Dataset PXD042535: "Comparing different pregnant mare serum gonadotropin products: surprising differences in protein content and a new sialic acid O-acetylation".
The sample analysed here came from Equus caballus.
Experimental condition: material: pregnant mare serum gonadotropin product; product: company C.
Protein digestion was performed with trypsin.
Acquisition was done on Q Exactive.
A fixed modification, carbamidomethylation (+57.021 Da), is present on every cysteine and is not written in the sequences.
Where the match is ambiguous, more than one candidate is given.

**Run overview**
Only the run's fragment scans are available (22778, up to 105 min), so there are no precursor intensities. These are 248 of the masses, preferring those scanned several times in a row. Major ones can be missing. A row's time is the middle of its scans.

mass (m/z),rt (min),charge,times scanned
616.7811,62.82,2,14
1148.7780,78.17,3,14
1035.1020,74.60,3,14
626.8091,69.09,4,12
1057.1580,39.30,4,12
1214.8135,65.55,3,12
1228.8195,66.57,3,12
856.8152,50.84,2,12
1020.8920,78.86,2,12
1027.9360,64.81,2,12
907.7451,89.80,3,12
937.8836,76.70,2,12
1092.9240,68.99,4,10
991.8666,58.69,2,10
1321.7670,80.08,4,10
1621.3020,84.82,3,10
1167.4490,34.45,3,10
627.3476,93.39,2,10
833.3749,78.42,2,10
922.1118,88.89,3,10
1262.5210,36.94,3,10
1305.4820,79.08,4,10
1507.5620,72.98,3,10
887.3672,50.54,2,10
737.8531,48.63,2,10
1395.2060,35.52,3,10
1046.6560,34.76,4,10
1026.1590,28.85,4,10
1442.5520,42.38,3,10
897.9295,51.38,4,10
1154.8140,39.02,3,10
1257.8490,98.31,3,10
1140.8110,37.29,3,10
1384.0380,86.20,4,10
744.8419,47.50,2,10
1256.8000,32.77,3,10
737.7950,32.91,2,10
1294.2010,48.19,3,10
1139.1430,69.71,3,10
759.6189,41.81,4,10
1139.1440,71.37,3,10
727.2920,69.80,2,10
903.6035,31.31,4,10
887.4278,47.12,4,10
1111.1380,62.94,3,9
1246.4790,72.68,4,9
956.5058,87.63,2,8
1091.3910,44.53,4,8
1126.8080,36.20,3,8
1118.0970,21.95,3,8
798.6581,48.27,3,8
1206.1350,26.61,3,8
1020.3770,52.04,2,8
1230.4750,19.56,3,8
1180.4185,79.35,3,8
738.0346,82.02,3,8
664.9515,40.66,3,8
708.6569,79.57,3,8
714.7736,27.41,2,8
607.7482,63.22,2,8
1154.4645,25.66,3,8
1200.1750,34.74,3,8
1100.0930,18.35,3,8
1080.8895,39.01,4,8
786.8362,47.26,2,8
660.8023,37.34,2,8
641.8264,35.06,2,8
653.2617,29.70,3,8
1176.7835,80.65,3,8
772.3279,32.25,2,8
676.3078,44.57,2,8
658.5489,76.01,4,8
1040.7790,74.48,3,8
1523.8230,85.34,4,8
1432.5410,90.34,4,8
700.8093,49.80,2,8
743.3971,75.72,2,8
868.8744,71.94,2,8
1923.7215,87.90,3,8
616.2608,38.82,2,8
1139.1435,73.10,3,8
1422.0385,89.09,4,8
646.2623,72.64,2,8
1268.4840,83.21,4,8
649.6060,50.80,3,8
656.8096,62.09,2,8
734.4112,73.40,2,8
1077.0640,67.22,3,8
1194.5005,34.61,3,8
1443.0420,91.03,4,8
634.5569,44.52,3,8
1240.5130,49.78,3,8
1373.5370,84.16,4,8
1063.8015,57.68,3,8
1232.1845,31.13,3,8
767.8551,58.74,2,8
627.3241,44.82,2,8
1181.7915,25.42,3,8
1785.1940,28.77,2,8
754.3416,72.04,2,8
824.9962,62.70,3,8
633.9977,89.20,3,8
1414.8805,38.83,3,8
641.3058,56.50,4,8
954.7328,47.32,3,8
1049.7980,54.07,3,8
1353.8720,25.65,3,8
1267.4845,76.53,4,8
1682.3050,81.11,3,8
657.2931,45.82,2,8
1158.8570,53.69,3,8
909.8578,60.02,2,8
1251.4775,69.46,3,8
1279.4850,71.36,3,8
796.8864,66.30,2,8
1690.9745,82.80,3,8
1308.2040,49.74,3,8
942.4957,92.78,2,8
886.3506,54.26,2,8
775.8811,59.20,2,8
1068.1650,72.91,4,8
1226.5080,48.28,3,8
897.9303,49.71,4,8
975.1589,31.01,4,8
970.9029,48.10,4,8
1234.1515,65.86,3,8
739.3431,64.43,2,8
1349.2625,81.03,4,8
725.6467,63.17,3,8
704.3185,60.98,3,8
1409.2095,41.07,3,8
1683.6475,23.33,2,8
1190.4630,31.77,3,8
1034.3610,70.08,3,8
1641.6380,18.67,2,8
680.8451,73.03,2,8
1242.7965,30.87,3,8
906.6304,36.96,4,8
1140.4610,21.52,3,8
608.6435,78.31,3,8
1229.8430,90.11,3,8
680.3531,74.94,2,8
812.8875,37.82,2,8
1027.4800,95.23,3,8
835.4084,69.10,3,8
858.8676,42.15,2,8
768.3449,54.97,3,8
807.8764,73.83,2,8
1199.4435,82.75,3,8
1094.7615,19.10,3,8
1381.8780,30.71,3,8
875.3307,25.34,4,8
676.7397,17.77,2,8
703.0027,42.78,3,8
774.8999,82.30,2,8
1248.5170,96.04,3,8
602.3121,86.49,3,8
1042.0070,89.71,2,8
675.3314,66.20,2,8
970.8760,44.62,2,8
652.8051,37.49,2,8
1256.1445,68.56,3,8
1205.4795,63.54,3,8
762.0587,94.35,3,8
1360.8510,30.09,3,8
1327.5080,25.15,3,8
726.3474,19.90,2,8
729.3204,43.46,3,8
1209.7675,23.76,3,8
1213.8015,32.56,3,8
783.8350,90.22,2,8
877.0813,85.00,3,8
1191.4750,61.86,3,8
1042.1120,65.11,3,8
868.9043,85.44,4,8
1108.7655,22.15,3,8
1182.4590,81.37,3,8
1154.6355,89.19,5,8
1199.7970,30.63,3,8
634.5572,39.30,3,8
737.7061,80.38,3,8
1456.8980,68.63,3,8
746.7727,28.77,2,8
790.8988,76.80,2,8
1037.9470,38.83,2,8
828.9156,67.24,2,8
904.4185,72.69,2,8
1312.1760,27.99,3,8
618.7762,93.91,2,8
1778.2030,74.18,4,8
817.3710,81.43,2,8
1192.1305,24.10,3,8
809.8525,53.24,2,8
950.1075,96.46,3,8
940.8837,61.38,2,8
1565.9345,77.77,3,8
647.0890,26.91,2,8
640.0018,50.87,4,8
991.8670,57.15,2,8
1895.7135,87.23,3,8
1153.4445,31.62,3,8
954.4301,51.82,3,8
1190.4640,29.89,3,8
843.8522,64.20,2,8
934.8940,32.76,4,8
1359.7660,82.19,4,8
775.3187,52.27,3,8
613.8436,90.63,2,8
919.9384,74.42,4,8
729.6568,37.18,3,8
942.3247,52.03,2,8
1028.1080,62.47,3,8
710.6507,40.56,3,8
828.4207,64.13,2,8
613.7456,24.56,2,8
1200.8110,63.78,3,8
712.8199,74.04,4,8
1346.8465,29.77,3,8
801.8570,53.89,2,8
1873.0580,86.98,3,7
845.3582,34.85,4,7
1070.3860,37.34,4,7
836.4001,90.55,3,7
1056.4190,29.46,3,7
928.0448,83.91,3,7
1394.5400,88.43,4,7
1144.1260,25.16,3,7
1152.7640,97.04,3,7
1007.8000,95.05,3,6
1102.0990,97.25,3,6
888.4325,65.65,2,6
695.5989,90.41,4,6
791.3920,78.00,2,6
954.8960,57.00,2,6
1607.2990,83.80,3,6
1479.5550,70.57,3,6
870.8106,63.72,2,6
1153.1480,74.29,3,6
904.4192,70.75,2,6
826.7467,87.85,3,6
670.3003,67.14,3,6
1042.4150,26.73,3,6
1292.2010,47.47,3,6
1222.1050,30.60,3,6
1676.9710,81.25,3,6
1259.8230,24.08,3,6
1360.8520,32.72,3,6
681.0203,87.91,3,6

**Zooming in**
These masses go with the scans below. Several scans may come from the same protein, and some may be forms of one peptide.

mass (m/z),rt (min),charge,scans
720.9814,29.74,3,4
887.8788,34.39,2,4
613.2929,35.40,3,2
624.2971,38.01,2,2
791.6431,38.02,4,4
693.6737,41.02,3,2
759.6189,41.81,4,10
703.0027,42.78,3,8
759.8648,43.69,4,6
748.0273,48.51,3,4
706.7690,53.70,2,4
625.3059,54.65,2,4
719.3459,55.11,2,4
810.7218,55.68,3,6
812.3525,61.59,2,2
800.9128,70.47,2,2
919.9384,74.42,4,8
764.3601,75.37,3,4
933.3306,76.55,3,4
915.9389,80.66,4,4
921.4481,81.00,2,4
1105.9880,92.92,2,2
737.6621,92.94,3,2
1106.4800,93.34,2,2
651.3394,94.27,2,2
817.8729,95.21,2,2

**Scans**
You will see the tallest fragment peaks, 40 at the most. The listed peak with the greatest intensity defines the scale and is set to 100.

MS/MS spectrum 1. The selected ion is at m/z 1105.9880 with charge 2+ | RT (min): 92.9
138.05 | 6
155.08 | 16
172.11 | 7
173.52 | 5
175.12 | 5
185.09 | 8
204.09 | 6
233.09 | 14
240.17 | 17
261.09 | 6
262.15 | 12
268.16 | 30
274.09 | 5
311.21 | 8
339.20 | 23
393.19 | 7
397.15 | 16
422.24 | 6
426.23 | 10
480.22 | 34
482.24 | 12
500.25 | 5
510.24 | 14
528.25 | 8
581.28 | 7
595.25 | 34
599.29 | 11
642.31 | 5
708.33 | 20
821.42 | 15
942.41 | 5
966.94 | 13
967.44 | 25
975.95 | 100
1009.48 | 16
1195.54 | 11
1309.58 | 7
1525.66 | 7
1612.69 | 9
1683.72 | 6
Candidate peptides: {"EMPGLASSENGEGMLLDSMSR": "high"}
Peak assignments: 975.95 = y(19)++; 480.22 = y(4)+; 595.25 = y(5)+; 268.16 = internal-PGL; 967.44 = y(19)-NH3++; 339.20 = internal-PGLA; 708.33 = y(6)+; 397.15 = b(4)-H2O+; 155.08 = internal-PG; 1009.48 = y(9)+; 821.42 = y(7)+; 233.09 = a(2)+; 510.24 = b(5)-H2O+; 966.94 = y(19)-H2O++; 262.15 = y(2)+; 599.29 = b(6)+; 1195.54 = y(11)+; 426.23 = internal-PGLAS; 1612.69 = y(15)+; 528.25 = b(5)+; 1309.58 = y(12)+; 393.19 = y(3)+; 581.28 = b(6)-H2O+; 1525.66 = y(14)+; 261.09 = b(2)+; 1683.72 = y(16)+; 175.12 = y(1)+; 500.25 = a(5)+

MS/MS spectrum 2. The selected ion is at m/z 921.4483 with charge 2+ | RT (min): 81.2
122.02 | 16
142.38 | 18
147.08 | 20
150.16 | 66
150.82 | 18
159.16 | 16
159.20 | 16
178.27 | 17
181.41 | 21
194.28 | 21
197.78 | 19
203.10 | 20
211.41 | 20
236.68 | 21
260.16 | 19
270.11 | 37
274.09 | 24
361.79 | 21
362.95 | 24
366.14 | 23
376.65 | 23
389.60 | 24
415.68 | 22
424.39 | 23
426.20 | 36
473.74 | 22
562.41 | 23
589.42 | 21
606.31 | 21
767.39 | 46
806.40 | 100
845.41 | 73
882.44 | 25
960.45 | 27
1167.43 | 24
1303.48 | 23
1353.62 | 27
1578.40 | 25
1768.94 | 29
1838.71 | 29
Candidate peptides: {"TEPGDGVLLDPHSTYLQ": "fairly high"}
Peak assignments: 806.40 = y(15)++; 845.41 = y(7)+; 270.11 = internal-PGD; 426.20 = internal-PGDGV; 147.08 = y(1)+; 203.10 = a(2)+; 260.16 = y(2)+

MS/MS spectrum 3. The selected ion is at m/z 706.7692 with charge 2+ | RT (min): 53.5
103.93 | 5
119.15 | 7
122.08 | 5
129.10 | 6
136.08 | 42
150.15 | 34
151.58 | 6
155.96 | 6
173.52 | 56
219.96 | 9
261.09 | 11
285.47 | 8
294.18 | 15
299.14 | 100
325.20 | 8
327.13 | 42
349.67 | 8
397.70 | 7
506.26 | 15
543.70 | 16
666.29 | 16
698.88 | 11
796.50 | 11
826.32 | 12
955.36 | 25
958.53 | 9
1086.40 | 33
Candidate peptides: {"YYMECCPDFK": "high"}
Peak assignments: 299.14 = a(2)+; 136.08 = imm(Y); 327.13 = b(2)+; 1086.40 = y(8)+; 955.36 = y(7)+; 543.70 = y(8)++; 666.29 = y(5)+; 506.26 = y(4)+; 294.18 = y(2)+; 826.32 = y(6)+; 261.09 = internal-ME; 129.10 = y(1)-H2O+

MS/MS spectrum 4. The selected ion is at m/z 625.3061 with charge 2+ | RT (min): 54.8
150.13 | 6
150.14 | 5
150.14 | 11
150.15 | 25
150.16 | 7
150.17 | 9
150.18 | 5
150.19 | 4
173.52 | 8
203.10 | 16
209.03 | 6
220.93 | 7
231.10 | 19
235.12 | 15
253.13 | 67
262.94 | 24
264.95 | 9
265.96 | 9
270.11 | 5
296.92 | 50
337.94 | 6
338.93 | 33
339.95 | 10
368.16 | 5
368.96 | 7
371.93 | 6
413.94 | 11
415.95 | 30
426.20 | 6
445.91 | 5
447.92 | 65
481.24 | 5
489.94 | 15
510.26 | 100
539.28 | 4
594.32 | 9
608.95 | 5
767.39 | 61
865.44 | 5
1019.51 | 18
Candidate peptides: {"TEPGDGVLLDPH": "high"}
Peak assignments: 510.26 = y(10)++; 253.13 = y(2)+; 231.10 = b(2)+; 1019.51 = y(10)+; 203.10 = a(2)+; 235.12 = y(2)-H2O+; 594.32 = y(5)+; 426.20 = internal-PGDGV; 481.24 = y(4)+; 368.16 = y(3)+; 270.11 = internal-PGD; 865.44 = y(8)+; 539.28 = internal-PGDGVL

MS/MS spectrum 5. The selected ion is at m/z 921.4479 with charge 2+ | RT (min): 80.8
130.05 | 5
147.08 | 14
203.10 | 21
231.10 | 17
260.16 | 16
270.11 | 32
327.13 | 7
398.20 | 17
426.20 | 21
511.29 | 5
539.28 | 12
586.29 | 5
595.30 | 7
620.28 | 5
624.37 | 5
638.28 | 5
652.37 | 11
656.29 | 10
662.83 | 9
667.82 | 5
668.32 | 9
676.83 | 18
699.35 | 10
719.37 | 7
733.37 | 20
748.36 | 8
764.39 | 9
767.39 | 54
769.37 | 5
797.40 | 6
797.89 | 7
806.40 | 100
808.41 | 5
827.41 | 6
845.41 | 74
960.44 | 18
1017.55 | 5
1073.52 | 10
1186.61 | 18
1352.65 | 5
Same precursor as scan 2 and at about the same time. Shared peaks include scan 2's y(1)+, y(2)+, y(7)+ and y(15)++.
Candidate peptides: {"TEPGDGVLLDPHSTYLQ": "high"}
Peak assignments: 806.40 = y(15)++; 845.41 = y(7)+; 270.11 = internal-PGD; 203.10 = a(2)+; 426.20 = internal-PGDGV; 1186.61 = y(10)+; 960.44 = y(8)+; 231.10 = b(2)+; 260.16 = y(2)+; 147.08 = y(1)+; 539.28 = internal-PGDGVL; 1073.52 = y(9)+; 699.35 = internal-PHSTYL; 656.29 = b(7)+; 748.36 = y(6)+; 327.13 = internal-PGDG; 797.89 = y(15)-NH3++; 797.40 = y(15)-H2O++; 827.41 = y(7)-H2O+; 130.05 = y(1)-NH3+; 638.28 = b(7)-H2O+; 769.37 = b(8)+

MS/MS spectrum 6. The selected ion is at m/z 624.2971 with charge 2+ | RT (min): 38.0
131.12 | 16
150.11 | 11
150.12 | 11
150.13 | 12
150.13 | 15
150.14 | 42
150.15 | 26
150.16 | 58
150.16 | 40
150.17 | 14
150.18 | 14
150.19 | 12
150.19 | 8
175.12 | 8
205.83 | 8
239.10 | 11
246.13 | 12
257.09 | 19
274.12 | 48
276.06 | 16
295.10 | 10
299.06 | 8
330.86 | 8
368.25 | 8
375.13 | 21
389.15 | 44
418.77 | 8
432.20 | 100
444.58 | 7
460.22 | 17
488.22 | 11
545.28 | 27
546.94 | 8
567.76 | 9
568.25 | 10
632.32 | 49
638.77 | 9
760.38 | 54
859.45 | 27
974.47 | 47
Candidate peptides: {"LCDVQSLPCR": "high"}
Peak assignments: 432.20 = y(3)+; 760.38 = y(6)+; 632.32 = y(5)+; 274.12 = b(2)+; 974.47 = y(8)+; 389.15 = b(3)+; 859.45 = y(7)+; 545.28 = y(4)+; 375.13 = internal-CDV; 460.22 = a(4)+; 276.06 = internal-CD; 246.13 = a(2)+; 488.22 = b(4)+; 567.76 = y(9)++; 175.12 = y(1)+

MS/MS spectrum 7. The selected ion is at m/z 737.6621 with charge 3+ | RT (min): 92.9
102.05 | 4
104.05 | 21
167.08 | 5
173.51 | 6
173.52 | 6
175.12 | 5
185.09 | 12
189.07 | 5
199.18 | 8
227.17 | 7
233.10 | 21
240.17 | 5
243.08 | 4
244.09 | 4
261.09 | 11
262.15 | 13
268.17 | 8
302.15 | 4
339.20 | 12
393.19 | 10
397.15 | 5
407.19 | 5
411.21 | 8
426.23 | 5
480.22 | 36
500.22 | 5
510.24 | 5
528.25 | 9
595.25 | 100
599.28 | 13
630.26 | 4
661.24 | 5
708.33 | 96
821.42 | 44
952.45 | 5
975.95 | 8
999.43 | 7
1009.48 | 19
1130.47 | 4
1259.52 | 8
The same neutral mass as scan 1, in a different charge state and at about the same time. The peaks in common include that scan's y(2)+, y(3)+, y(4)+, y(5)+, y(6)+, y(7)+, y(9)+ and y(19)++.
Candidate peptides: {"EMPGLASSENGEGMLLDSMSR": "high"}
Peak assignments: 595.25 = y(5)+; 708.33 = y(6)+; 821.42 = y(7)+; 480.22 = y(4)+; 233.10 = a(2)+; 104.05 = imm(M); 1009.48 = y(9)+; 599.28 = b(6)+; 262.15 = y(2)+; 339.20 = internal-PGLA; 261.09 = b(2)+; 393.19 = y(3)+; 528.25 = b(5)+; 199.18 = internal-LL-CO; 975.95 = y(19)++; 411.21 = y(7)++; 268.17 = internal-PGL; 1259.52 = b(13)+; 227.17 = internal-LL; 510.24 = b(5)-H2O+; 189.07 = internal-GM; 175.12 = y(1)+; 952.45 = y(8)+; 397.15 = b(4)-H2O+; 426.23 = internal-PGLAS; 102.05 = a(1)+; 302.15 = internal-GML; 244.09 = internal-EN; 243.08 = b(2)-H2O+

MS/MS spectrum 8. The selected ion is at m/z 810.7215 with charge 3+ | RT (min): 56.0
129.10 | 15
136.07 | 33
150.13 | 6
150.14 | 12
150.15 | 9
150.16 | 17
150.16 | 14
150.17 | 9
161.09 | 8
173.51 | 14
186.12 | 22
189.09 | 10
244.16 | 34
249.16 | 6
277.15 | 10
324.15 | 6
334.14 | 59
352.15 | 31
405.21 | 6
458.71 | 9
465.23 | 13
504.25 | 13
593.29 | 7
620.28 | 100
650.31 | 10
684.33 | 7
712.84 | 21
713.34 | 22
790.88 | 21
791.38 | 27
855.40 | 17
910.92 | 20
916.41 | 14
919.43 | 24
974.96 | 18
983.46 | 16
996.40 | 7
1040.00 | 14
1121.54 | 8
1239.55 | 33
Candidate peptides: {"STYLQQEGVGKPPEPAEDMEPK": "high"}
Peak assignments: 620.28 = y(11)++; 334.14 = b(3)-H2O+; 244.16 = y(2)+; 1239.55 = y(11)+; 136.07 = imm(Y); 352.15 = b(3)+; 791.38 = y(15)++ iso1; 919.43 = y(17)++; 186.12 = internal-GK; 713.34 = y(13)++ iso1; 712.84 = y(13)++; 790.88 = y(15)++; 910.92 = y(17)-NH3++; 974.96 = y(18)-NH3++; 855.40 = y(16)++; 983.46 = y(18)++; 129.10 = y(1)-H2O+; 916.41 = y(8)+; 1040.00 = y(19)++; 504.25 = y(4)+; 465.23 = b(4)+; 189.09 = b(2)+; 277.15 = internal-YL; 458.71 = y(8)++; 161.09 = a(2)+; 1121.54 = y(20)++; 593.29 = b(5)+; 684.33 = y(12)++; 249.16 = internal-YL-CO; 324.15 = a(3)+; 405.21 = internal-YLQ

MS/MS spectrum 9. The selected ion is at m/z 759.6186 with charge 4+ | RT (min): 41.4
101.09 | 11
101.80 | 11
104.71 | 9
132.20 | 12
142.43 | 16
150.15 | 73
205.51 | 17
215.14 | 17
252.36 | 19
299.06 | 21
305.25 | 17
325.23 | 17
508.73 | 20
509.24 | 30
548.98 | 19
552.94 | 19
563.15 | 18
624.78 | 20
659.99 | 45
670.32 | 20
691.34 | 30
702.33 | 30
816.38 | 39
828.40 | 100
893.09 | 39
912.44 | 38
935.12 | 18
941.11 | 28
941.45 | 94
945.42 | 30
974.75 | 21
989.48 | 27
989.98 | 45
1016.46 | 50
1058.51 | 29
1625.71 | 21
Candidate peptides: {"LTSGPSSGNKEPPQPDLNTVAEGETSHASK": "low"}
Peak assignments: 828.40 = y(16)++; 1016.46 = y(10)+; 989.98 = y(19)++ iso1; 659.99 = y(19)+++; 816.38 = y(8)+; 893.09 = y(26)+++; 912.44 = b(10)-NH3+; 945.42 = y(9)+; 1058.51 = b(11)+; 941.11 = y(28)+++; 989.48 = y(19)++; 508.73 = y(10)++; 215.14 = b(2)+

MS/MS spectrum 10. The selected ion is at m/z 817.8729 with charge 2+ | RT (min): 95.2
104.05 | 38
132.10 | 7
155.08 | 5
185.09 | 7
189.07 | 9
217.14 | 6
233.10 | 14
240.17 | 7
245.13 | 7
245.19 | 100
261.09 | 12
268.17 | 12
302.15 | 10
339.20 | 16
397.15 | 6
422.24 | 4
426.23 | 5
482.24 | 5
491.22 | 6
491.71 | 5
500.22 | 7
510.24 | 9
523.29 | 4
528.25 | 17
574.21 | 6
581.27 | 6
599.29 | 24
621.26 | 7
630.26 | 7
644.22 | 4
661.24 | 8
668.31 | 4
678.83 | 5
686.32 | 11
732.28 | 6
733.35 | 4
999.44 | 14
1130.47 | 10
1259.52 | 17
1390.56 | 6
Compared with scan 1, the neutral mass is about 576.23 Da lighter. Shared peaks include that scan's b(2)+, b(5)+ and b(6)+. Shifted by that mass: that scan's y(6)+ to 132.10 (y(1)+ here), y(7)+ to 245.19 (y(2)+ here), y(12)+ to 733.35 (y(7)+ here).
Candidate peptides: {"EMPGLASSENGEGMLL": "high"}
Peak assignments: 245.19 = y(2)+; 104.05 = imm(M); 599.29 = b(6)+; 1259.52 = b(13)+; 528.25 = b(5)+; 339.20 = internal-PGLA; 233.10 = a(2)+; 261.09 = b(2)+; 268.17 = internal-PGL; 686.32 = b(7)+; 302.15 = internal-GML; 189.07 = internal-GM; 510.24 = b(5)-H2O+; 132.10 = y(1)+; 245.13 = internal-ML; 397.15 = b(4)-H2O+; 217.14 = internal-ML-CO; 581.27 = b(6)-H2O+; 1390.56 = b(14)+; 426.23 = internal-PGLAS; 155.08 = internal-PG; 733.35 = y(7)+; 668.31 = b(7)-H2O+

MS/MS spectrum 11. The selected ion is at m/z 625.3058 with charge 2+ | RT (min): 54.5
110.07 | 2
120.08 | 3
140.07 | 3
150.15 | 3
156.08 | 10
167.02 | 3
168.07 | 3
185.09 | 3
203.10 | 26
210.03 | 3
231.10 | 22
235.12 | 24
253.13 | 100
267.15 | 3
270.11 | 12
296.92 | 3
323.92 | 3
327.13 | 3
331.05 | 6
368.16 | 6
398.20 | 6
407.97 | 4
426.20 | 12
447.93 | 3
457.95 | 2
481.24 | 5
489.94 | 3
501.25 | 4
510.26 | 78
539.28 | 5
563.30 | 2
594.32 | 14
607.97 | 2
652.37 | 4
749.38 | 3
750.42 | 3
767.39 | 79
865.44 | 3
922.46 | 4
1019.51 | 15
The same precursor as scan 4 and at about the same time. Shared peaks include scan 4's b(2)+, y(2)+, y(3)+, y(4)+, y(5)+, y(8)+, y(10)+ and y(10)++.
Candidate peptides: {"TEPGDGVLLDPH": "high"}
Peak assignments: 253.13 = y(2)+; 510.26 = y(10)++; 203.10 = a(2)+; 235.12 = y(2)-H2O+; 231.10 = b(2)+; 1019.51 = y(10)+; 594.32 = y(5)+; 426.20 = internal-PGDGV; 270.11 = internal-PGD; 156.08 = y(1)+; 368.16 = y(3)+; 539.28 = internal-PGDGVL; 481.24 = y(4)+; 922.46 = y(9)+; 501.25 = y(10)-H2O++; 865.44 = y(8)+; 750.42 = y(7)+; 327.13 = internal-PGDG; 110.07 = imm(H)

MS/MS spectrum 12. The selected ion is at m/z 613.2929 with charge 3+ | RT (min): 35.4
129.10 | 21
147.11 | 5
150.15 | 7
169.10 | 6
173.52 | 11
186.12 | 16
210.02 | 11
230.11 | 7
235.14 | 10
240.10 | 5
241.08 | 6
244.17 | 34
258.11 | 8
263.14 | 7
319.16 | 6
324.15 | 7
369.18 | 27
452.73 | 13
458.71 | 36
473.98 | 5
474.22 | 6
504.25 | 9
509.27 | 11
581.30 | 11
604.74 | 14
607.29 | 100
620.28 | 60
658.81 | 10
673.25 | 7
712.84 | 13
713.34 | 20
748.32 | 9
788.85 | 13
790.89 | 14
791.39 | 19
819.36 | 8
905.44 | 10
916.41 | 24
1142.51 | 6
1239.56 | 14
Relative to scan 8, this peptide measures about 592.29 Da lighter. The peaks in common include scan 8's y(2)+, y(4)+, y(8)+, y(8)++, y(11)+, y(11)++, y(13)++ and y(15)++.
Candidate peptides: {"QEGVGKPPEPAEDMEPK": "high"}
Peak assignments: 607.29 = prec-H2O+++; 620.28 = y(11)++; 458.71 = y(8)++; 244.17 = y(2)+; 916.41 = y(8)+; 129.10 = y(1)-H2O+; 713.34 = y(13)++ iso1; 791.39 = y(15)++ iso1; 186.12 = internal-GK; 790.89 = y(15)++; 1239.56 = y(11)+; 452.73 = b(9)-H2O++; 788.85 = b(15)-H2O++; 712.84 = y(13)++; 581.30 = b(6)-H2O+; 658.81 = b(13)-H2O++; 905.44 = b(9)-NH3+; 504.25 = y(4)+; 748.32 = y(6)+; 258.11 = b(2)+; 819.36 = y(7)+; 324.15 = internal-PPE; 673.25 = internal-PAEDME; 230.11 = a(2)+; 1142.51 = y(10)+; 169.10 = internal-PA; 241.08 = b(2)-NH3+; 240.10 = b(2)-H2O+; 147.11 = y(1)+

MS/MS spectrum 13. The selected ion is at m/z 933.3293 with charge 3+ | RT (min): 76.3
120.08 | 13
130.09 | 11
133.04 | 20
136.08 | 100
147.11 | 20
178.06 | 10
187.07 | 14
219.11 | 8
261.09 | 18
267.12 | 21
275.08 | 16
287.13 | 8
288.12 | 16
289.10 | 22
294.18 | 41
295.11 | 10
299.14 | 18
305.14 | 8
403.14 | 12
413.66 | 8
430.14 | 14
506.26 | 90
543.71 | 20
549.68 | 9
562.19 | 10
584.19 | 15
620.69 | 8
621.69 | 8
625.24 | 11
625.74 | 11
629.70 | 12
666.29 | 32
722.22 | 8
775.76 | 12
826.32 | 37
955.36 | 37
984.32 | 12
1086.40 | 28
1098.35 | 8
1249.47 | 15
Compared with scan 3, this peptide measures about 1385.44 Da heavier. Recurring here: scan 3's y(2)+, y(4)+, y(5)+, y(6)+, y(7)+, y(8)+ and y(8)++.
Candidate peptides: {"DATCNCDFNCQYYMECCPDFK": "high"}
Peak assignments: 136.08 = imm(Y); 506.26 = y(4)+; 294.18 = y(2)+; 826.32 = y(6)+; 955.36 = y(7)+; 666.29 = y(5)+; 1086.40 = y(8)+; 289.10 = internal-CQ; 267.12 = internal-YM-CO; 543.71 = y(8)++; 133.04 = imm(C(cam)); 147.11 = y(1)+; 261.09 = internal-ME; 288.12 = b(3)+; 275.08 = internal-CN; 1249.47 = y(9)+; 430.14 = b(4)-H2O+; 187.07 = b(2)+; 120.08 = imm(F); 984.32 = b(8)+; 403.14 = internal-NCQ; 130.09 = y(1)-NH3+; 625.74 = y(9)++ iso1; 625.24 = y(9)++; 562.19 = b(5)+; 295.11 = internal-YM; 1098.35 = b(9)+; 413.66 = y(6)++; 722.22 = b(6)+

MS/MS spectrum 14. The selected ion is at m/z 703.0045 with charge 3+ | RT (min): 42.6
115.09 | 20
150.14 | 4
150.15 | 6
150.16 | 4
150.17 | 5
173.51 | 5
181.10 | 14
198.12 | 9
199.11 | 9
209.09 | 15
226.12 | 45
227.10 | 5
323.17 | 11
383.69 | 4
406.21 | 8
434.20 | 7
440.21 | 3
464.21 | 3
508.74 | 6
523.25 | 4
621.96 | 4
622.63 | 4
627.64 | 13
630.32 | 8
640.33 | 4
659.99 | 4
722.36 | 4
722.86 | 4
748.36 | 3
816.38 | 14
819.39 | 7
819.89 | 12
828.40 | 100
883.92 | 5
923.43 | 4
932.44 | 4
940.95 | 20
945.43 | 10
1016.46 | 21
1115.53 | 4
Candidate peptides: {"EPPQPDLNTVAEGETSHASK": "fairly high"}
Peak assignments: 828.40 = y(16)++; 226.12 = internal-PQ; 1016.46 = y(10)+; 940.95 = y(18)++; 209.09 = b(2)-H2O+; 816.38 = y(8)+; 627.64 = y(18)+++; 819.89 = y(16)-NH3++; 323.17 = internal-PPQ; 945.43 = y(9)+; 199.11 = a(2)+; 198.12 = internal-PQ-CO; 630.32 = y(6)+; 819.39 = y(16)-H2O++; 434.20 = b(4)-H2O+; 508.74 = y(10)++; 227.10 = b(2)+; 883.92 = y(17)-NH3++; 659.99 = y(19)+++; 722.86 = y(14)++ iso1; 1115.53 = y(11)+; 722.36 = y(14)++; 932.44 = y(18)-NH3++; 640.33 = internal-PDLNTV; 464.21 = y(9)-H2O++; 440.21 = internal-PDLN

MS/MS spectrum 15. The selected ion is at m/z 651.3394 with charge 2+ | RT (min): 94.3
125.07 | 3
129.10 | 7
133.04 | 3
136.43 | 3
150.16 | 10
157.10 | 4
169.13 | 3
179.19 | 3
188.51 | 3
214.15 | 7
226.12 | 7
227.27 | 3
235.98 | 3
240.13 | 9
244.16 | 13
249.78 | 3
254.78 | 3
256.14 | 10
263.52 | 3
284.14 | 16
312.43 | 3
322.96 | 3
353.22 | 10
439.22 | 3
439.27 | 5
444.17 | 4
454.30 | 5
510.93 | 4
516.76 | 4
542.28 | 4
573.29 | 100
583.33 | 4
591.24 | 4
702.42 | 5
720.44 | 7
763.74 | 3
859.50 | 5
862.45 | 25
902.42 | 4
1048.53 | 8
Candidate peptides: {"GVPWCFTPLPK": "high"}
Peak assignments: 573.29 = y(9)++; 862.45 = y(7)+; 284.14 = internal-PW; 244.16 = y(2)+; 256.14 = internal-PW-CO; 1048.53 = y(8)+; 129.10 = a(2)+; 702.42 = y(6)+; 454.30 = y(4)+; 444.17 = internal-PWC; 157.10 = b(2)+; 133.04 = imm(C(cam))

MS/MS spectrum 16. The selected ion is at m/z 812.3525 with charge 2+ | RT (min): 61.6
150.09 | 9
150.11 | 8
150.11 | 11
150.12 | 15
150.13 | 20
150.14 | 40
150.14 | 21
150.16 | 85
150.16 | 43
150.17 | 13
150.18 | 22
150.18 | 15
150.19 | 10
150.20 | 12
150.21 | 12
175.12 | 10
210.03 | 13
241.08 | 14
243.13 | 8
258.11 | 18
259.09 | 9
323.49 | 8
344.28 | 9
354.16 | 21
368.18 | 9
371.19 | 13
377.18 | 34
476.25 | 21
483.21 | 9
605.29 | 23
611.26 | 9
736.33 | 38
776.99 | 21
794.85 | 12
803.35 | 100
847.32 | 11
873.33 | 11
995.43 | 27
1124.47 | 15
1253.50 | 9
Candidate peptides: {"QELEECVMEVSDR": "high"}
Peak assignments: 803.35 = prec-H2O++; 736.33 = y(6)+; 377.18 = y(3)+; 995.43 = y(8)+; 605.29 = y(5)+; 476.25 = y(4)+; 354.16 = b(3)-NH3+; 258.11 = b(2)+; 1124.47 = y(9)+; 241.08 = b(2)-NH3+; 371.19 = b(3)+; 175.12 = y(1)+; 259.09 = internal-EE; 1253.50 = y(10)+; 611.26 = b(5)-H2O+; 483.21 = b(4)-NH3+; 243.13 = internal-EL

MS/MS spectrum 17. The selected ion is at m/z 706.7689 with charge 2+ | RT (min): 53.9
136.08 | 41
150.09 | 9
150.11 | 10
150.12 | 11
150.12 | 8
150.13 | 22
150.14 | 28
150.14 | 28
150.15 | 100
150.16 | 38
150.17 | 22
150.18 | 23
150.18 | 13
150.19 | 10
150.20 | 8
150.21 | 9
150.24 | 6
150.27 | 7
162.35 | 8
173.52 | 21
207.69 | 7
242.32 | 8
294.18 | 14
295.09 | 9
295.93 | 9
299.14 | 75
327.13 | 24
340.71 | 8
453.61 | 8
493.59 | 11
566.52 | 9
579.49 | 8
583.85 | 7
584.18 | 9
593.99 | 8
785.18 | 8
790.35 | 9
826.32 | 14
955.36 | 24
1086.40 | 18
Same precursor as scan 3 and at about the same time. Shared peaks include scan 3's b(2)+, y(2)+, y(6)+, y(7)+ and y(8)+.
Candidate peptides: {"YYMECCPDFK": "medium"}
Peak assignments: 299.14 = a(2)+; 136.08 = imm(Y); 327.13 = b(2)+; 955.36 = y(7)+; 1086.40 = y(8)+; 826.32 = y(6)+; 294.18 = y(2)+; 584.18 = internal-YMEC

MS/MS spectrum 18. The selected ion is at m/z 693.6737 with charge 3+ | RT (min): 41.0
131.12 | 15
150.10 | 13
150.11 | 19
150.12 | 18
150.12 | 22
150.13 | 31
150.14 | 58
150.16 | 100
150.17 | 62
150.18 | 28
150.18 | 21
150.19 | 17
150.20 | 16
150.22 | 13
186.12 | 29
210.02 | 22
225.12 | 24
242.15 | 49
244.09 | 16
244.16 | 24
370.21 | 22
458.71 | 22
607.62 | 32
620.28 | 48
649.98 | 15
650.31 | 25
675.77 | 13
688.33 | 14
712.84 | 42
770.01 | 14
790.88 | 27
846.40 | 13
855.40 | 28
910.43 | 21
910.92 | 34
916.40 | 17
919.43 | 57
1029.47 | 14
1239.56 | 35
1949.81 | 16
Compared with scan 12, the neutral mass is about 241.14 Da heavier. Shared peaks include that scan's y(2)+, y(8)+, y(8)++, y(11)+, y(11)++, y(13)++ and y(15)++.
Candidate peptides: {"LQQEGVGKPPEPAEDMEPK": "fairly high"}
Peak assignments: 919.43 = y(17)++; 242.15 = b(2)+; 620.28 = y(11)++; 712.84 = y(13)++; 1239.56 = y(11)+; 910.92 = y(17)-NH3++; 186.12 = internal-GK; 855.40 = y(16)++; 790.88 = y(15)++; 225.12 = b(2)-NH3+; 244.16 = y(2)+; 458.71 = y(8)++; 370.21 = b(3)+; 910.43 = y(17)-H2O++; 916.40 = y(8)+; 846.40 = y(16)-H2O++

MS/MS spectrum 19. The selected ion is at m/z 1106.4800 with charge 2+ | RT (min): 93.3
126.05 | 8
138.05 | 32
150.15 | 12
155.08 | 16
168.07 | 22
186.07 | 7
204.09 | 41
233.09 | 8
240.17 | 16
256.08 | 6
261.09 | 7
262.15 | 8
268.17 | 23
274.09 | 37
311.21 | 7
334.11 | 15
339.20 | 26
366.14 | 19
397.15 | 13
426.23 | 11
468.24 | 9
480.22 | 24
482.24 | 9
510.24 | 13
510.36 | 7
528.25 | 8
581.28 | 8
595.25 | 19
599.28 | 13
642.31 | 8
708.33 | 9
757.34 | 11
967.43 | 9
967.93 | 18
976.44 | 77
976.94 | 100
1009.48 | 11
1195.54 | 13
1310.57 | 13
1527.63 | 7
Relative to scan 7, the neutral mass is about 0.98 Da heavier. Recurring here: scan 7's b(2)+, b(5)+, b(6)+, y(2)+, y(4)+, y(5)+, y(6)+ and y(9)+. Moved by the same mass, divided by the ion's charge: scan 7's y(19)++ to 976.44.
Candidate peptides: {"EMPGLASSEN[+0.9840]GEGMLLDSMSR": "fairly high"}
Peak assignments: 976.94 = y(19)++ iso1; 976.44 = y(19)++; 339.20 = internal-PGLA; 480.22 = y(4)+; 268.17 = internal-PGL; 595.25 = y(5)+; 967.93 = y(19)-NH3++; 1195.54 = y(11)+; 510.24 = b(5)-H2O+; 1310.57 = y(12)+; 397.15 = b(4)-H2O+; 599.28 = b(6)+; 1009.48 = y(9)+; 426.23 = internal-PGLAS; 967.43 = y(19)-H2O++; 708.33 = y(6)+; 528.25 = b(5)+; 581.28 = b(6)-H2O+; 233.09 = a(2)+; 262.15 = y(2)+; 261.09 = b(2)+

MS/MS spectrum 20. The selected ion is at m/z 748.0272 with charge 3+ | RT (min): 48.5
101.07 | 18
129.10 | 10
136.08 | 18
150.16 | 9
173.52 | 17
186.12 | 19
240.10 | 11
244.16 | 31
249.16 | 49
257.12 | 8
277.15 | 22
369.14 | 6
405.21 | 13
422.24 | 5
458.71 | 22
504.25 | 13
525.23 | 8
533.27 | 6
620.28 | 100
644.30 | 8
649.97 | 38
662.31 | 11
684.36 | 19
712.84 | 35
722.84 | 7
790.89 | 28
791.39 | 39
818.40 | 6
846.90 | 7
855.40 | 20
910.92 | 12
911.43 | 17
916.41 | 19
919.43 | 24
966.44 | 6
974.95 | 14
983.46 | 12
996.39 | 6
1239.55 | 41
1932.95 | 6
Against scan 18, the neutral mass is about 163.06 Da heavier. The peaks in common include scan 18's y(8)+, y(8)++, y(11)+, y(11)++, y(13)++, y(15)++, y(16)++ and y(17)++. Shifted by that mass: scan 18's b(2)+ to 405.21 (b(3)+ here), b(3)+ to 533.27 (b(4)+ here).
Candidate peptides: {"YLQQEGVGKPPEPAEDMEPK": "fairly high"}
Peak assignments: 620.28 = y(11)++; 249.16 = a(2)+; 1239.55 = y(11)+; 791.39 = y(15)++ iso1; 712.84 = y(13)++; 244.16 = y(2)+; 790.89 = y(15)++; 919.43 = y(17)++; 277.15 = b(2)+; 458.71 = y(8)++; 855.40 = y(16)++; 916.41 = y(8)+; 186.12 = internal-GK; 136.08 = imm(Y); 101.07 = imm(Q); 911.43 = y(17)-NH3++ iso1; 974.95 = y(18)-NH3++; 504.25 = y(4)+; 405.21 = b(3)+; 910.92 = y(17)-NH3++; 983.46 = y(18)++; 662.31 = b(5)+; 129.10 = y(1)-H2O+; 644.30 = b(5)-H2O+; 257.12 = internal-QQ; 846.90 = y(16)-NH3++; 533.27 = b(4)+; 818.40 = b(7)+

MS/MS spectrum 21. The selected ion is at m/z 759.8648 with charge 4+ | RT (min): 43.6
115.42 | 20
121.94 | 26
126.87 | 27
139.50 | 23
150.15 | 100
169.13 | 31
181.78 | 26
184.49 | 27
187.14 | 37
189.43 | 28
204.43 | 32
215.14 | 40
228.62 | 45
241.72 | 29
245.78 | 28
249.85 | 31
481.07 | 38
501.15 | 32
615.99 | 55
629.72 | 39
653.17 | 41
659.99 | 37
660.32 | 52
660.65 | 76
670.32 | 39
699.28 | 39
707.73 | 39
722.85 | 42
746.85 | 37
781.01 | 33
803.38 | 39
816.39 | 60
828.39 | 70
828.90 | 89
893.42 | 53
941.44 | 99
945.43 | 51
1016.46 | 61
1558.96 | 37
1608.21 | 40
Compared with scan 14, this peptide measures about 929.44 Da heavier. Shared peaks include scan 14's y(8)+, y(9)+ and y(10)+.
Candidate peptides: {"LTSGPSSGNKEPPQPDLN[+0.9840]TVAEGETSHASK": "medium", "LTSGPSSGNKEPPQ[+0.9840]PDLNTVAEGETSHASK": "very low"}
Peak assignments (best match): 941.44 = y(18)++; 828.90 = y(16)++; 660.65 = y(19)+++ iso1; 1016.46 = y(10)+; 816.39 = y(8)+; 893.42 = y(26)+++; 660.32 = y(19)+++; 945.43 = y(9)+; 722.85 = y(14)++; 215.14 = b(2)+; 187.14 = a(2)+

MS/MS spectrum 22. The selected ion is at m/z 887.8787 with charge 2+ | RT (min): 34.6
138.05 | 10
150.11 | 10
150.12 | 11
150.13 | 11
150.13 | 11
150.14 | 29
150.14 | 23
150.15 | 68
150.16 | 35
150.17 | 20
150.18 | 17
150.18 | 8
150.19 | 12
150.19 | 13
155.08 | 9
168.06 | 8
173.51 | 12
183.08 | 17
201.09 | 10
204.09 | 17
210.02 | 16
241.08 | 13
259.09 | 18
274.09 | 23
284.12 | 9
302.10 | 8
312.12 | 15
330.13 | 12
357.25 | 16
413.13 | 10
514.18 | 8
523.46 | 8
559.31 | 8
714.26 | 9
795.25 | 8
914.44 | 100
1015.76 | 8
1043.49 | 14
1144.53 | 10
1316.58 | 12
Candidate peptides: {"EAEEGDTEPEEDSPLK": "high"}
Peak assignments: 914.44 = y(8)+; 183.08 = b(2)-H2O+; 357.25 = y(3)+; 312.12 = b(3)-H2O+; 1043.49 = y(9)+; 1316.58 = y(12)+; 330.13 = b(3)+; 1144.53 = y(10)+; 201.09 = b(2)+; 714.26 = b(7)-H2O+; 559.31 = y(5)+; 302.10 = internal-EGD

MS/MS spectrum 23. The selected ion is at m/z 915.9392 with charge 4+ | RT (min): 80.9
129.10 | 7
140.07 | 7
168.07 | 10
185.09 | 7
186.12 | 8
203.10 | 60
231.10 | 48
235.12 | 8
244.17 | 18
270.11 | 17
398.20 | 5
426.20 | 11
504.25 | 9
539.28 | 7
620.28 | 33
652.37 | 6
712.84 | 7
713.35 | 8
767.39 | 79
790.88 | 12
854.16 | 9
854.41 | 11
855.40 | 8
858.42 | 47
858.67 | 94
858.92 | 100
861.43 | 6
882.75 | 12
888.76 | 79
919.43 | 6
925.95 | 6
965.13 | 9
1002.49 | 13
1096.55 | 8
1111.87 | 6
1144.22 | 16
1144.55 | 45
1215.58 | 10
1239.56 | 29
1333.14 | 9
Against scan 8, this peptide measures about 1230.59 Da heavier. Recurring here: scan 8's y(2)+, y(4)+, y(11)+, y(11)++, y(13)++, y(15)++, y(16)++ and y(17)++.
Candidate peptides: {"TEPGDGVLLDPHSTYLQQEGVGKPPEPAEDMEPK": "fairly high"}
Peak assignments: 858.92 = y(32)++++ iso2; 858.67 = y(32)++++ iso1; 888.76 = y(24)+++; 203.10 = a(2)+; 231.10 = b(2)+; 858.42 = y(32)++++; 1144.55 = y(32)+++ iso1; 620.28 = y(11)++; 1239.56 = y(11)+; 244.17 = y(2)+; 270.11 = internal-PGD; 1144.22 = y(32)+++; 1002.49 = y(27)+++; 790.88 = y(15)++; 426.20 = internal-PGDGV; 1215.58 = y(22)++; 504.25 = y(4)+; 855.40 = y(16)++; 712.84 = y(13)++; 539.28 = internal-PGDGVL; 129.10 = y(1)-H2O+; 1111.87 = y(31)+++; 919.43 = y(17)++

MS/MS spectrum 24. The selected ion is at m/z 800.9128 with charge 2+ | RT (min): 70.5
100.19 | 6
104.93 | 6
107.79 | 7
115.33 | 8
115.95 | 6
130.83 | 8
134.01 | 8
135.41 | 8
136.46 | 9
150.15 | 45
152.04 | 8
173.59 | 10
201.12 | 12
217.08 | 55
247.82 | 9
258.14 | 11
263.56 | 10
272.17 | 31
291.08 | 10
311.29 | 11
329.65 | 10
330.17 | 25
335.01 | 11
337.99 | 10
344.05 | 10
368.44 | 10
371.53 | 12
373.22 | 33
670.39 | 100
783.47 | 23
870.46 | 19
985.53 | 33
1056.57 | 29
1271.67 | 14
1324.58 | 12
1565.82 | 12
Candidate peptides: {"SELSQASDLPSLTPR": "high"}
Peak assignments: 670.39 = y(6)+; 217.08 = b(2)+; 373.22 = y(3)+; 985.53 = y(9)+; 272.17 = y(2)+; 1056.57 = y(10)+; 330.17 = b(3)+; 783.47 = y(7)+; 1271.67 = y(12)+; 201.12 = internal-LS

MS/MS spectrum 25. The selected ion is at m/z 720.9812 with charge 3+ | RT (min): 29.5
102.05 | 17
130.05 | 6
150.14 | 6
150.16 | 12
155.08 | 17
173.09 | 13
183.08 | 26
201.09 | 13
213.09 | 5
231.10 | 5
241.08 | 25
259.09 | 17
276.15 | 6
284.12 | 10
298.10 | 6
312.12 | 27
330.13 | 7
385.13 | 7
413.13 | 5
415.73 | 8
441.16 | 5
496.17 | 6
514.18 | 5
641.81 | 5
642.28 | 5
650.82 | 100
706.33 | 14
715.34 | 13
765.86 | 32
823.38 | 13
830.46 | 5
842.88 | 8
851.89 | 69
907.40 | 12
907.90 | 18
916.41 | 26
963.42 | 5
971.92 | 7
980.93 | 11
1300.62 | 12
Compared with scan 22, this peptide measures about 386.18 Da heavier. Shared peaks include that scan's b(2)+ and b(3)+. Moved by the same mass: scan 22's y(8)+ to 1300.62 (y(11)+ here).
Candidate peptides: {"EAEEGDTEPEEDSPLKEEK": "high"}
Peak assignments: 650.82 = y(11)++; 851.89 = y(15)++; 765.86 = y(13)++; 312.12 = b(3)-H2O+; 183.08 = b(2)-H2O+; 916.41 = y(16)++; 241.08 = internal-EE-H2O; 907.90 = y(16)-H2O++ iso1; 259.09 = internal-EE; 102.05 = a(1)+; 706.33 = y(12)-H2O++; 173.09 = a(2)+; 823.38 = y(14)++; 715.34 = y(12)++; 201.09 = b(2)+; 1300.62 = y(11)+; 907.40 = y(16)-H2O++; 980.93 = y(17)++; 415.73 = y(7)++; 842.88 = y(15)-H2O++; 330.13 = b(3)+; 971.92 = y(17)-H2O++; 276.15 = y(2)+; 830.46 = y(7)+; 213.09 = internal-TE-H2O; 231.10 = internal-TE; 441.16 = b(4)-H2O+; 641.81 = y(11)-H2O++

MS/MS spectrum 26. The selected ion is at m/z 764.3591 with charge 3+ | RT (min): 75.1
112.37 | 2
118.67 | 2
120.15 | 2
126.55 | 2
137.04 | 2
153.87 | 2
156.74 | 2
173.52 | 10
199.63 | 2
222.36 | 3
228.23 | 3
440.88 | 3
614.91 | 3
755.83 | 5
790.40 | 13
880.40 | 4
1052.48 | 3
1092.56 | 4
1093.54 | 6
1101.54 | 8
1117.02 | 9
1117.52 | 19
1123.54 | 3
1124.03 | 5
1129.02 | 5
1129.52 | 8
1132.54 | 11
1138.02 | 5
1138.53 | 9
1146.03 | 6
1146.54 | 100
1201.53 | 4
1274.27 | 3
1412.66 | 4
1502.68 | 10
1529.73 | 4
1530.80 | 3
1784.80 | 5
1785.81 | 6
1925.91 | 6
Candidate peptides: no confident match

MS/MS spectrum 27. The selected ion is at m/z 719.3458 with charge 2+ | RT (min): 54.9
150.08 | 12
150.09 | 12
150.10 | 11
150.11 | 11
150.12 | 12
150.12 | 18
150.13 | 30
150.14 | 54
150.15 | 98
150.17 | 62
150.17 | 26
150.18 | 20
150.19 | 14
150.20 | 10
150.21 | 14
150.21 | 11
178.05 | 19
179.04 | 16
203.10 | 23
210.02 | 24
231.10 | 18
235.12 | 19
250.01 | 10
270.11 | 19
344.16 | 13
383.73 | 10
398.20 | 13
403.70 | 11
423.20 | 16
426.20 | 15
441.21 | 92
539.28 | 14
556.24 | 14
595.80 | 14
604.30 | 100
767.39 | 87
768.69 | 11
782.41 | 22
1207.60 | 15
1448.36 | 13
Relative to scan 4, the neutral mass is about 188.08 Da heavier. Recurring here: that scan's b(2)+. Shifted by that mass, divided by the ion's charge: scan 4's y(2)+ to 441.21 (y(4)+ here), y(3)+ to 556.24 (y(5)+ here), y(5)+ to 782.41 (y(7)+ here), y(10)+ to 1207.60 (y(12)+ here), y(10)++ to 604.30 (y(12)++ here).
Candidate peptides: {"TEPGDGVLLDPHST": "fairly high"}
Peak assignments: 604.30 = y(12)++; 441.21 = y(4)+; 203.10 = a(2)+; 782.41 = y(7)+; 270.11 = internal-PGD; 231.10 = b(2)+; 423.20 = y(4)-H2O+; 1207.60 = y(12)+; 426.20 = internal-PGDGV; 539.28 = internal-PGDGVL; 556.24 = y(5)+; 344.16 = y(3)+

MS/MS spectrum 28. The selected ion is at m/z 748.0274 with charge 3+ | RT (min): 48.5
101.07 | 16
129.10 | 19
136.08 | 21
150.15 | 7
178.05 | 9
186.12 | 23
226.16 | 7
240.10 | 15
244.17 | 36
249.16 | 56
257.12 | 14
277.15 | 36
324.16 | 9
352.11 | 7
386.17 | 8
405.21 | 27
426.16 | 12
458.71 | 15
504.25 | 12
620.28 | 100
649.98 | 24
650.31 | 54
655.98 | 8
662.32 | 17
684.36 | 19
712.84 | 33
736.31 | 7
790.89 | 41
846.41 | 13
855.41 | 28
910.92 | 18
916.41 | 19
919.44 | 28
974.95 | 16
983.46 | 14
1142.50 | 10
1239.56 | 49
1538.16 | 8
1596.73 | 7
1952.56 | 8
Same precursor as scan 20 and at about the same time. The peaks in common include scan 20's y(8)++, y(11)+, y(11)++, y(13)++, y(15)++, y(16)++, y(17)++ and y(18)++.
Candidate peptides: {"YLQQEGVGKPPEPAEDMEPK": "high"}
Peak assignments: 620.28 = y(11)++; 249.16 = a(2)+; 1239.56 = y(11)+; 790.89 = y(15)++; 244.17 = y(2)+; 277.15 = b(2)+; 712.84 = y(13)++; 855.41 = y(16)++; 919.44 = y(17)++; 405.21 = b(3)+; 186.12 = internal-GK; 136.08 = imm(Y); 916.41 = y(8)+; 129.10 = y(1)-H2O+; 910.92 = y(17)-NH3++; 662.32 = b(5)+; 974.95 = y(18)-NH3++; 101.07 = imm(Q); 458.71 = y(8)++; 257.12 = internal-QQ; 983.46 = y(18)++; 846.41 = y(16)-H2O++; 504.25 = y(4)+; 1142.50 = y(10)+; 324.16 = internal-PPE; 655.98 = y(18)+++; 386.17 = internal-QQE; 226.16 = y(2)-H2O+

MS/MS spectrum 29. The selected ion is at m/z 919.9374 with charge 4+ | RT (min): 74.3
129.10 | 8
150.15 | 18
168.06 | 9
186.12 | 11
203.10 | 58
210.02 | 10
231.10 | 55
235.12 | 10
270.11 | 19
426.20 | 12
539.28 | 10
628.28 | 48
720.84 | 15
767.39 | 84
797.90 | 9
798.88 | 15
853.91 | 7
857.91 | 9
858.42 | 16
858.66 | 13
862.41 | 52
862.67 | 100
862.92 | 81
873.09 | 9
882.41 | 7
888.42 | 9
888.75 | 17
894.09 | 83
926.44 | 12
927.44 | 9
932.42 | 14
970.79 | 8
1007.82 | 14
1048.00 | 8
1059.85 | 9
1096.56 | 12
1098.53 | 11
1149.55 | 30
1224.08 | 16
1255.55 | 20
Compared with scan 23, the neutral mass is about 15.99 Da heavier. Recurring here: scan 23's b(2)+. Moved by the same mass, divided by the ion's charge: that scan's y(11)+ to 1255.55, y(11)++ to 628.28, y(13)++ to 720.84, y(15)++ to 798.88, y(17)++ to 927.44.
Candidate peptides: {"TEPGDGVLLDPHSTYLQQEGVGKPPEPAEDM[+15.9949]EPK": "fairly high"}
Peak assignments: 862.67 = y(32)++++ iso1; 894.09 = y(24)+++; 862.92 = y(32)++++ iso2; 203.10 = a(2)+; 231.10 = b(2)+; 862.41 = y(32)++++; 628.28 = y(11)++; 1149.55 = y(32)+++; 1255.55 = y(11)+; 270.11 = internal-PGD; 720.84 = y(13)++; 798.88 = y(15)++; 1007.82 = y(27)+++; 426.20 = internal-PGDGV; 539.28 = internal-PGDGVL; 927.44 = y(17)++; 1059.85 = y(29)+++; 1048.00 = y(19)++; 129.10 = y(1)-H2O+

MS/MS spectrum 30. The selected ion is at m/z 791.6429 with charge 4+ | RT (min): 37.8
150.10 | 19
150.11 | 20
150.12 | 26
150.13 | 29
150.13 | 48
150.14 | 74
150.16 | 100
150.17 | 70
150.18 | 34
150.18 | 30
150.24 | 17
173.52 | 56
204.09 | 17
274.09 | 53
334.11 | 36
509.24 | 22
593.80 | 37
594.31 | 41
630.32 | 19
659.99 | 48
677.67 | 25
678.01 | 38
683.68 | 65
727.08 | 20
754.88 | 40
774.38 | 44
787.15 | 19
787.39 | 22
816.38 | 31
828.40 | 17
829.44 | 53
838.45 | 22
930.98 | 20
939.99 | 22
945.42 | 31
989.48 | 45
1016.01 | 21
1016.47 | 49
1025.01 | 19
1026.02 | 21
Relative to scan 14, this peptide measures about 1056.55 Da heavier. Recurring here: that scan's y(6)+, y(8)+, y(9)+, y(10)+, y(16)++ and y(19)+++.
Candidate peptides: {"KLTSGPSSGNKEPPQPDLNTVAEGETSHASK": "low"}
Peak assignments: 683.68 = b(20)+++; 1016.47 = y(10)+; 659.99 = y(19)+++; 989.48 = y(19)++; 594.31 = b(12)++ iso1; 754.88 = b(15)++; 593.80 = b(12)++; 945.42 = y(9)+; 816.38 = y(8)+; 787.39 = prec-NH3++++; 1016.01 = b(20)-H2O++; 1025.01 = b(20)++; 630.32 = y(6)+; 787.15 = prec-H2O++++; 828.40 = y(16)++

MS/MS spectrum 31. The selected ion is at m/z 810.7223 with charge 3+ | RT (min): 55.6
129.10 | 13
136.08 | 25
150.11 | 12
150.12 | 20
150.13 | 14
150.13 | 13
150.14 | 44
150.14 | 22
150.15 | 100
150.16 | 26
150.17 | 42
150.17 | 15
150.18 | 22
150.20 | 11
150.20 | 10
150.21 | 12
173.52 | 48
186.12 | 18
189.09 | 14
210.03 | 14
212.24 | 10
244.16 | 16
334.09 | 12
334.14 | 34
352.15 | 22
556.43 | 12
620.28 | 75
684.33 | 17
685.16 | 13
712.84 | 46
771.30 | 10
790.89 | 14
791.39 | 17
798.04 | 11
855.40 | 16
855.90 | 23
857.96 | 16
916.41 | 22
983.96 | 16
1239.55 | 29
The same precursor as scan 8 and at about the same time. Recurring here: scan 8's y(2)+, y(8)+, y(11)+, y(11)++, y(12)++, y(13)++, y(15)++ and y(16)++.
Candidate peptides: {"STYLQQEGVGKPPEPAEDMEPK": "fairly high"}
Peak assignments: 620.28 = y(11)++; 712.84 = y(13)++; 334.14 = b(3)-H2O+; 1239.55 = y(11)+; 136.08 = imm(Y); 855.90 = y(16)++ iso1; 352.15 = b(3)+; 916.41 = y(8)+; 684.33 = y(12)++; 791.39 = y(15)++ iso1; 244.16 = y(2)+; 855.40 = y(16)++; 790.89 = y(15)++; 189.09 = b(2)+; 129.10 = y(1)-H2O+

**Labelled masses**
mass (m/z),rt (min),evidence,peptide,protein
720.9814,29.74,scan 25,EAEEGDTEPEEDSPLKEEK,TGOLN2
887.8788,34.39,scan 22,EAEEGDTEPEEDSPLK,TGOLN2
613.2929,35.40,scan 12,QEGVGKPPEPAEDMEPK,TGOLN2
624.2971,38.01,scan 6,LCDVQSLPCR,NOTCH3
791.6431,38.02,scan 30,KLTSGPSSGNKEPPQPDLNTVAEGETSHASK (uncertain),"TGOLN2, if the peptide is right"
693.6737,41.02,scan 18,LQQEGVGKPPEPAEDMEPK,TGOLN2
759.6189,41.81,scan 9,LTSGPSSGNKEPPQPDLNTVAEGETSHASK (uncertain),"TGOLN2, if the peptide is right"
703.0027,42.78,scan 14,EPPQPDLNTVAEGETSHASK,TGOLN2
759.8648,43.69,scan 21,LTSGPSSGNKEPPQPDLN[+0.9840]TVAEGETSHASK (uncertain),"TGOLN2, if the peptide is right"
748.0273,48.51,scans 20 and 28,YLQQEGVGKPPEPAEDMEPK,TGOLN2
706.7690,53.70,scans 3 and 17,YYMECCPDFK,SMB domain-containing protein (F6VTD3)
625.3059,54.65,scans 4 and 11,TEPGDGVLLDPH,TGOLN2
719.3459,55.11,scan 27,TEPGDGVLLDPHST,TGOLN2
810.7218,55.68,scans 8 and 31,STYLQQEGVGKPPEPAEDMEPK,TGOLN2
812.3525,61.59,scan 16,QELEECVMEVSDR,TFF2
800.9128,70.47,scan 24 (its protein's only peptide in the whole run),SELSQASDLPSLTPR,ADAMTSL4 (rests on one peptide)
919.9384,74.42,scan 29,TEPGDGVLLDPHSTYLQQEGVGKPPEPAEDM[+15.9949]EPK,TGOLN2
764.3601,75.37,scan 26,unassigned,-
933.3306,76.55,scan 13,DATCNCDFNCQYYMECCPDFK,SMB domain-containing protein (F6VTD3)
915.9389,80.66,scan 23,TEPGDGVLLDPHSTYLQQEGVGKPPEPAEDMEPK,TGOLN2
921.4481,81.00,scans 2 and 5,TEPGDGVLLDPHSTYLQ,TGOLN2
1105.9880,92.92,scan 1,EMPGLASSENGEGMLLDSMSR,TGOLN2
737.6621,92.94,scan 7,EMPGLASSENGEGMLLDSMSR,TGOLN2
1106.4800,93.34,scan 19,EMPGLASSEN[+0.9840]GEGMLLDSMSR,TGOLN2
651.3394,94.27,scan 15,GVPWCFTPLPK,TFF2
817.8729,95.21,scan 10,EMPGLASSENGEGMLL,TGOLN2

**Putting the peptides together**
- Scans 1, 2, 4, 5, 7, 8, 10, 11, 12, 14, 18, 19, 20, 22, 23, 25, 27, 28, 29 and 31: 13 peptides of Trans-golgi network protein 2 (TGOLN2, A0A3Q2KP35). These scans cover residues 242-335 of its 436 residues. Scans 9, 21 and 30 may belong here too.
- Scans 3 and 13: 2 peptides of SMB domain-containing protein (F6VTD3). These scans cover residues 41-61 of its 374 residues. Scan 17 may belong here too.
- Scans 15 and 16: 2 peptides of Trefoil factor 2 (TFF2, F6QHI0). These scans cover residues 144-167 of its 208 residues.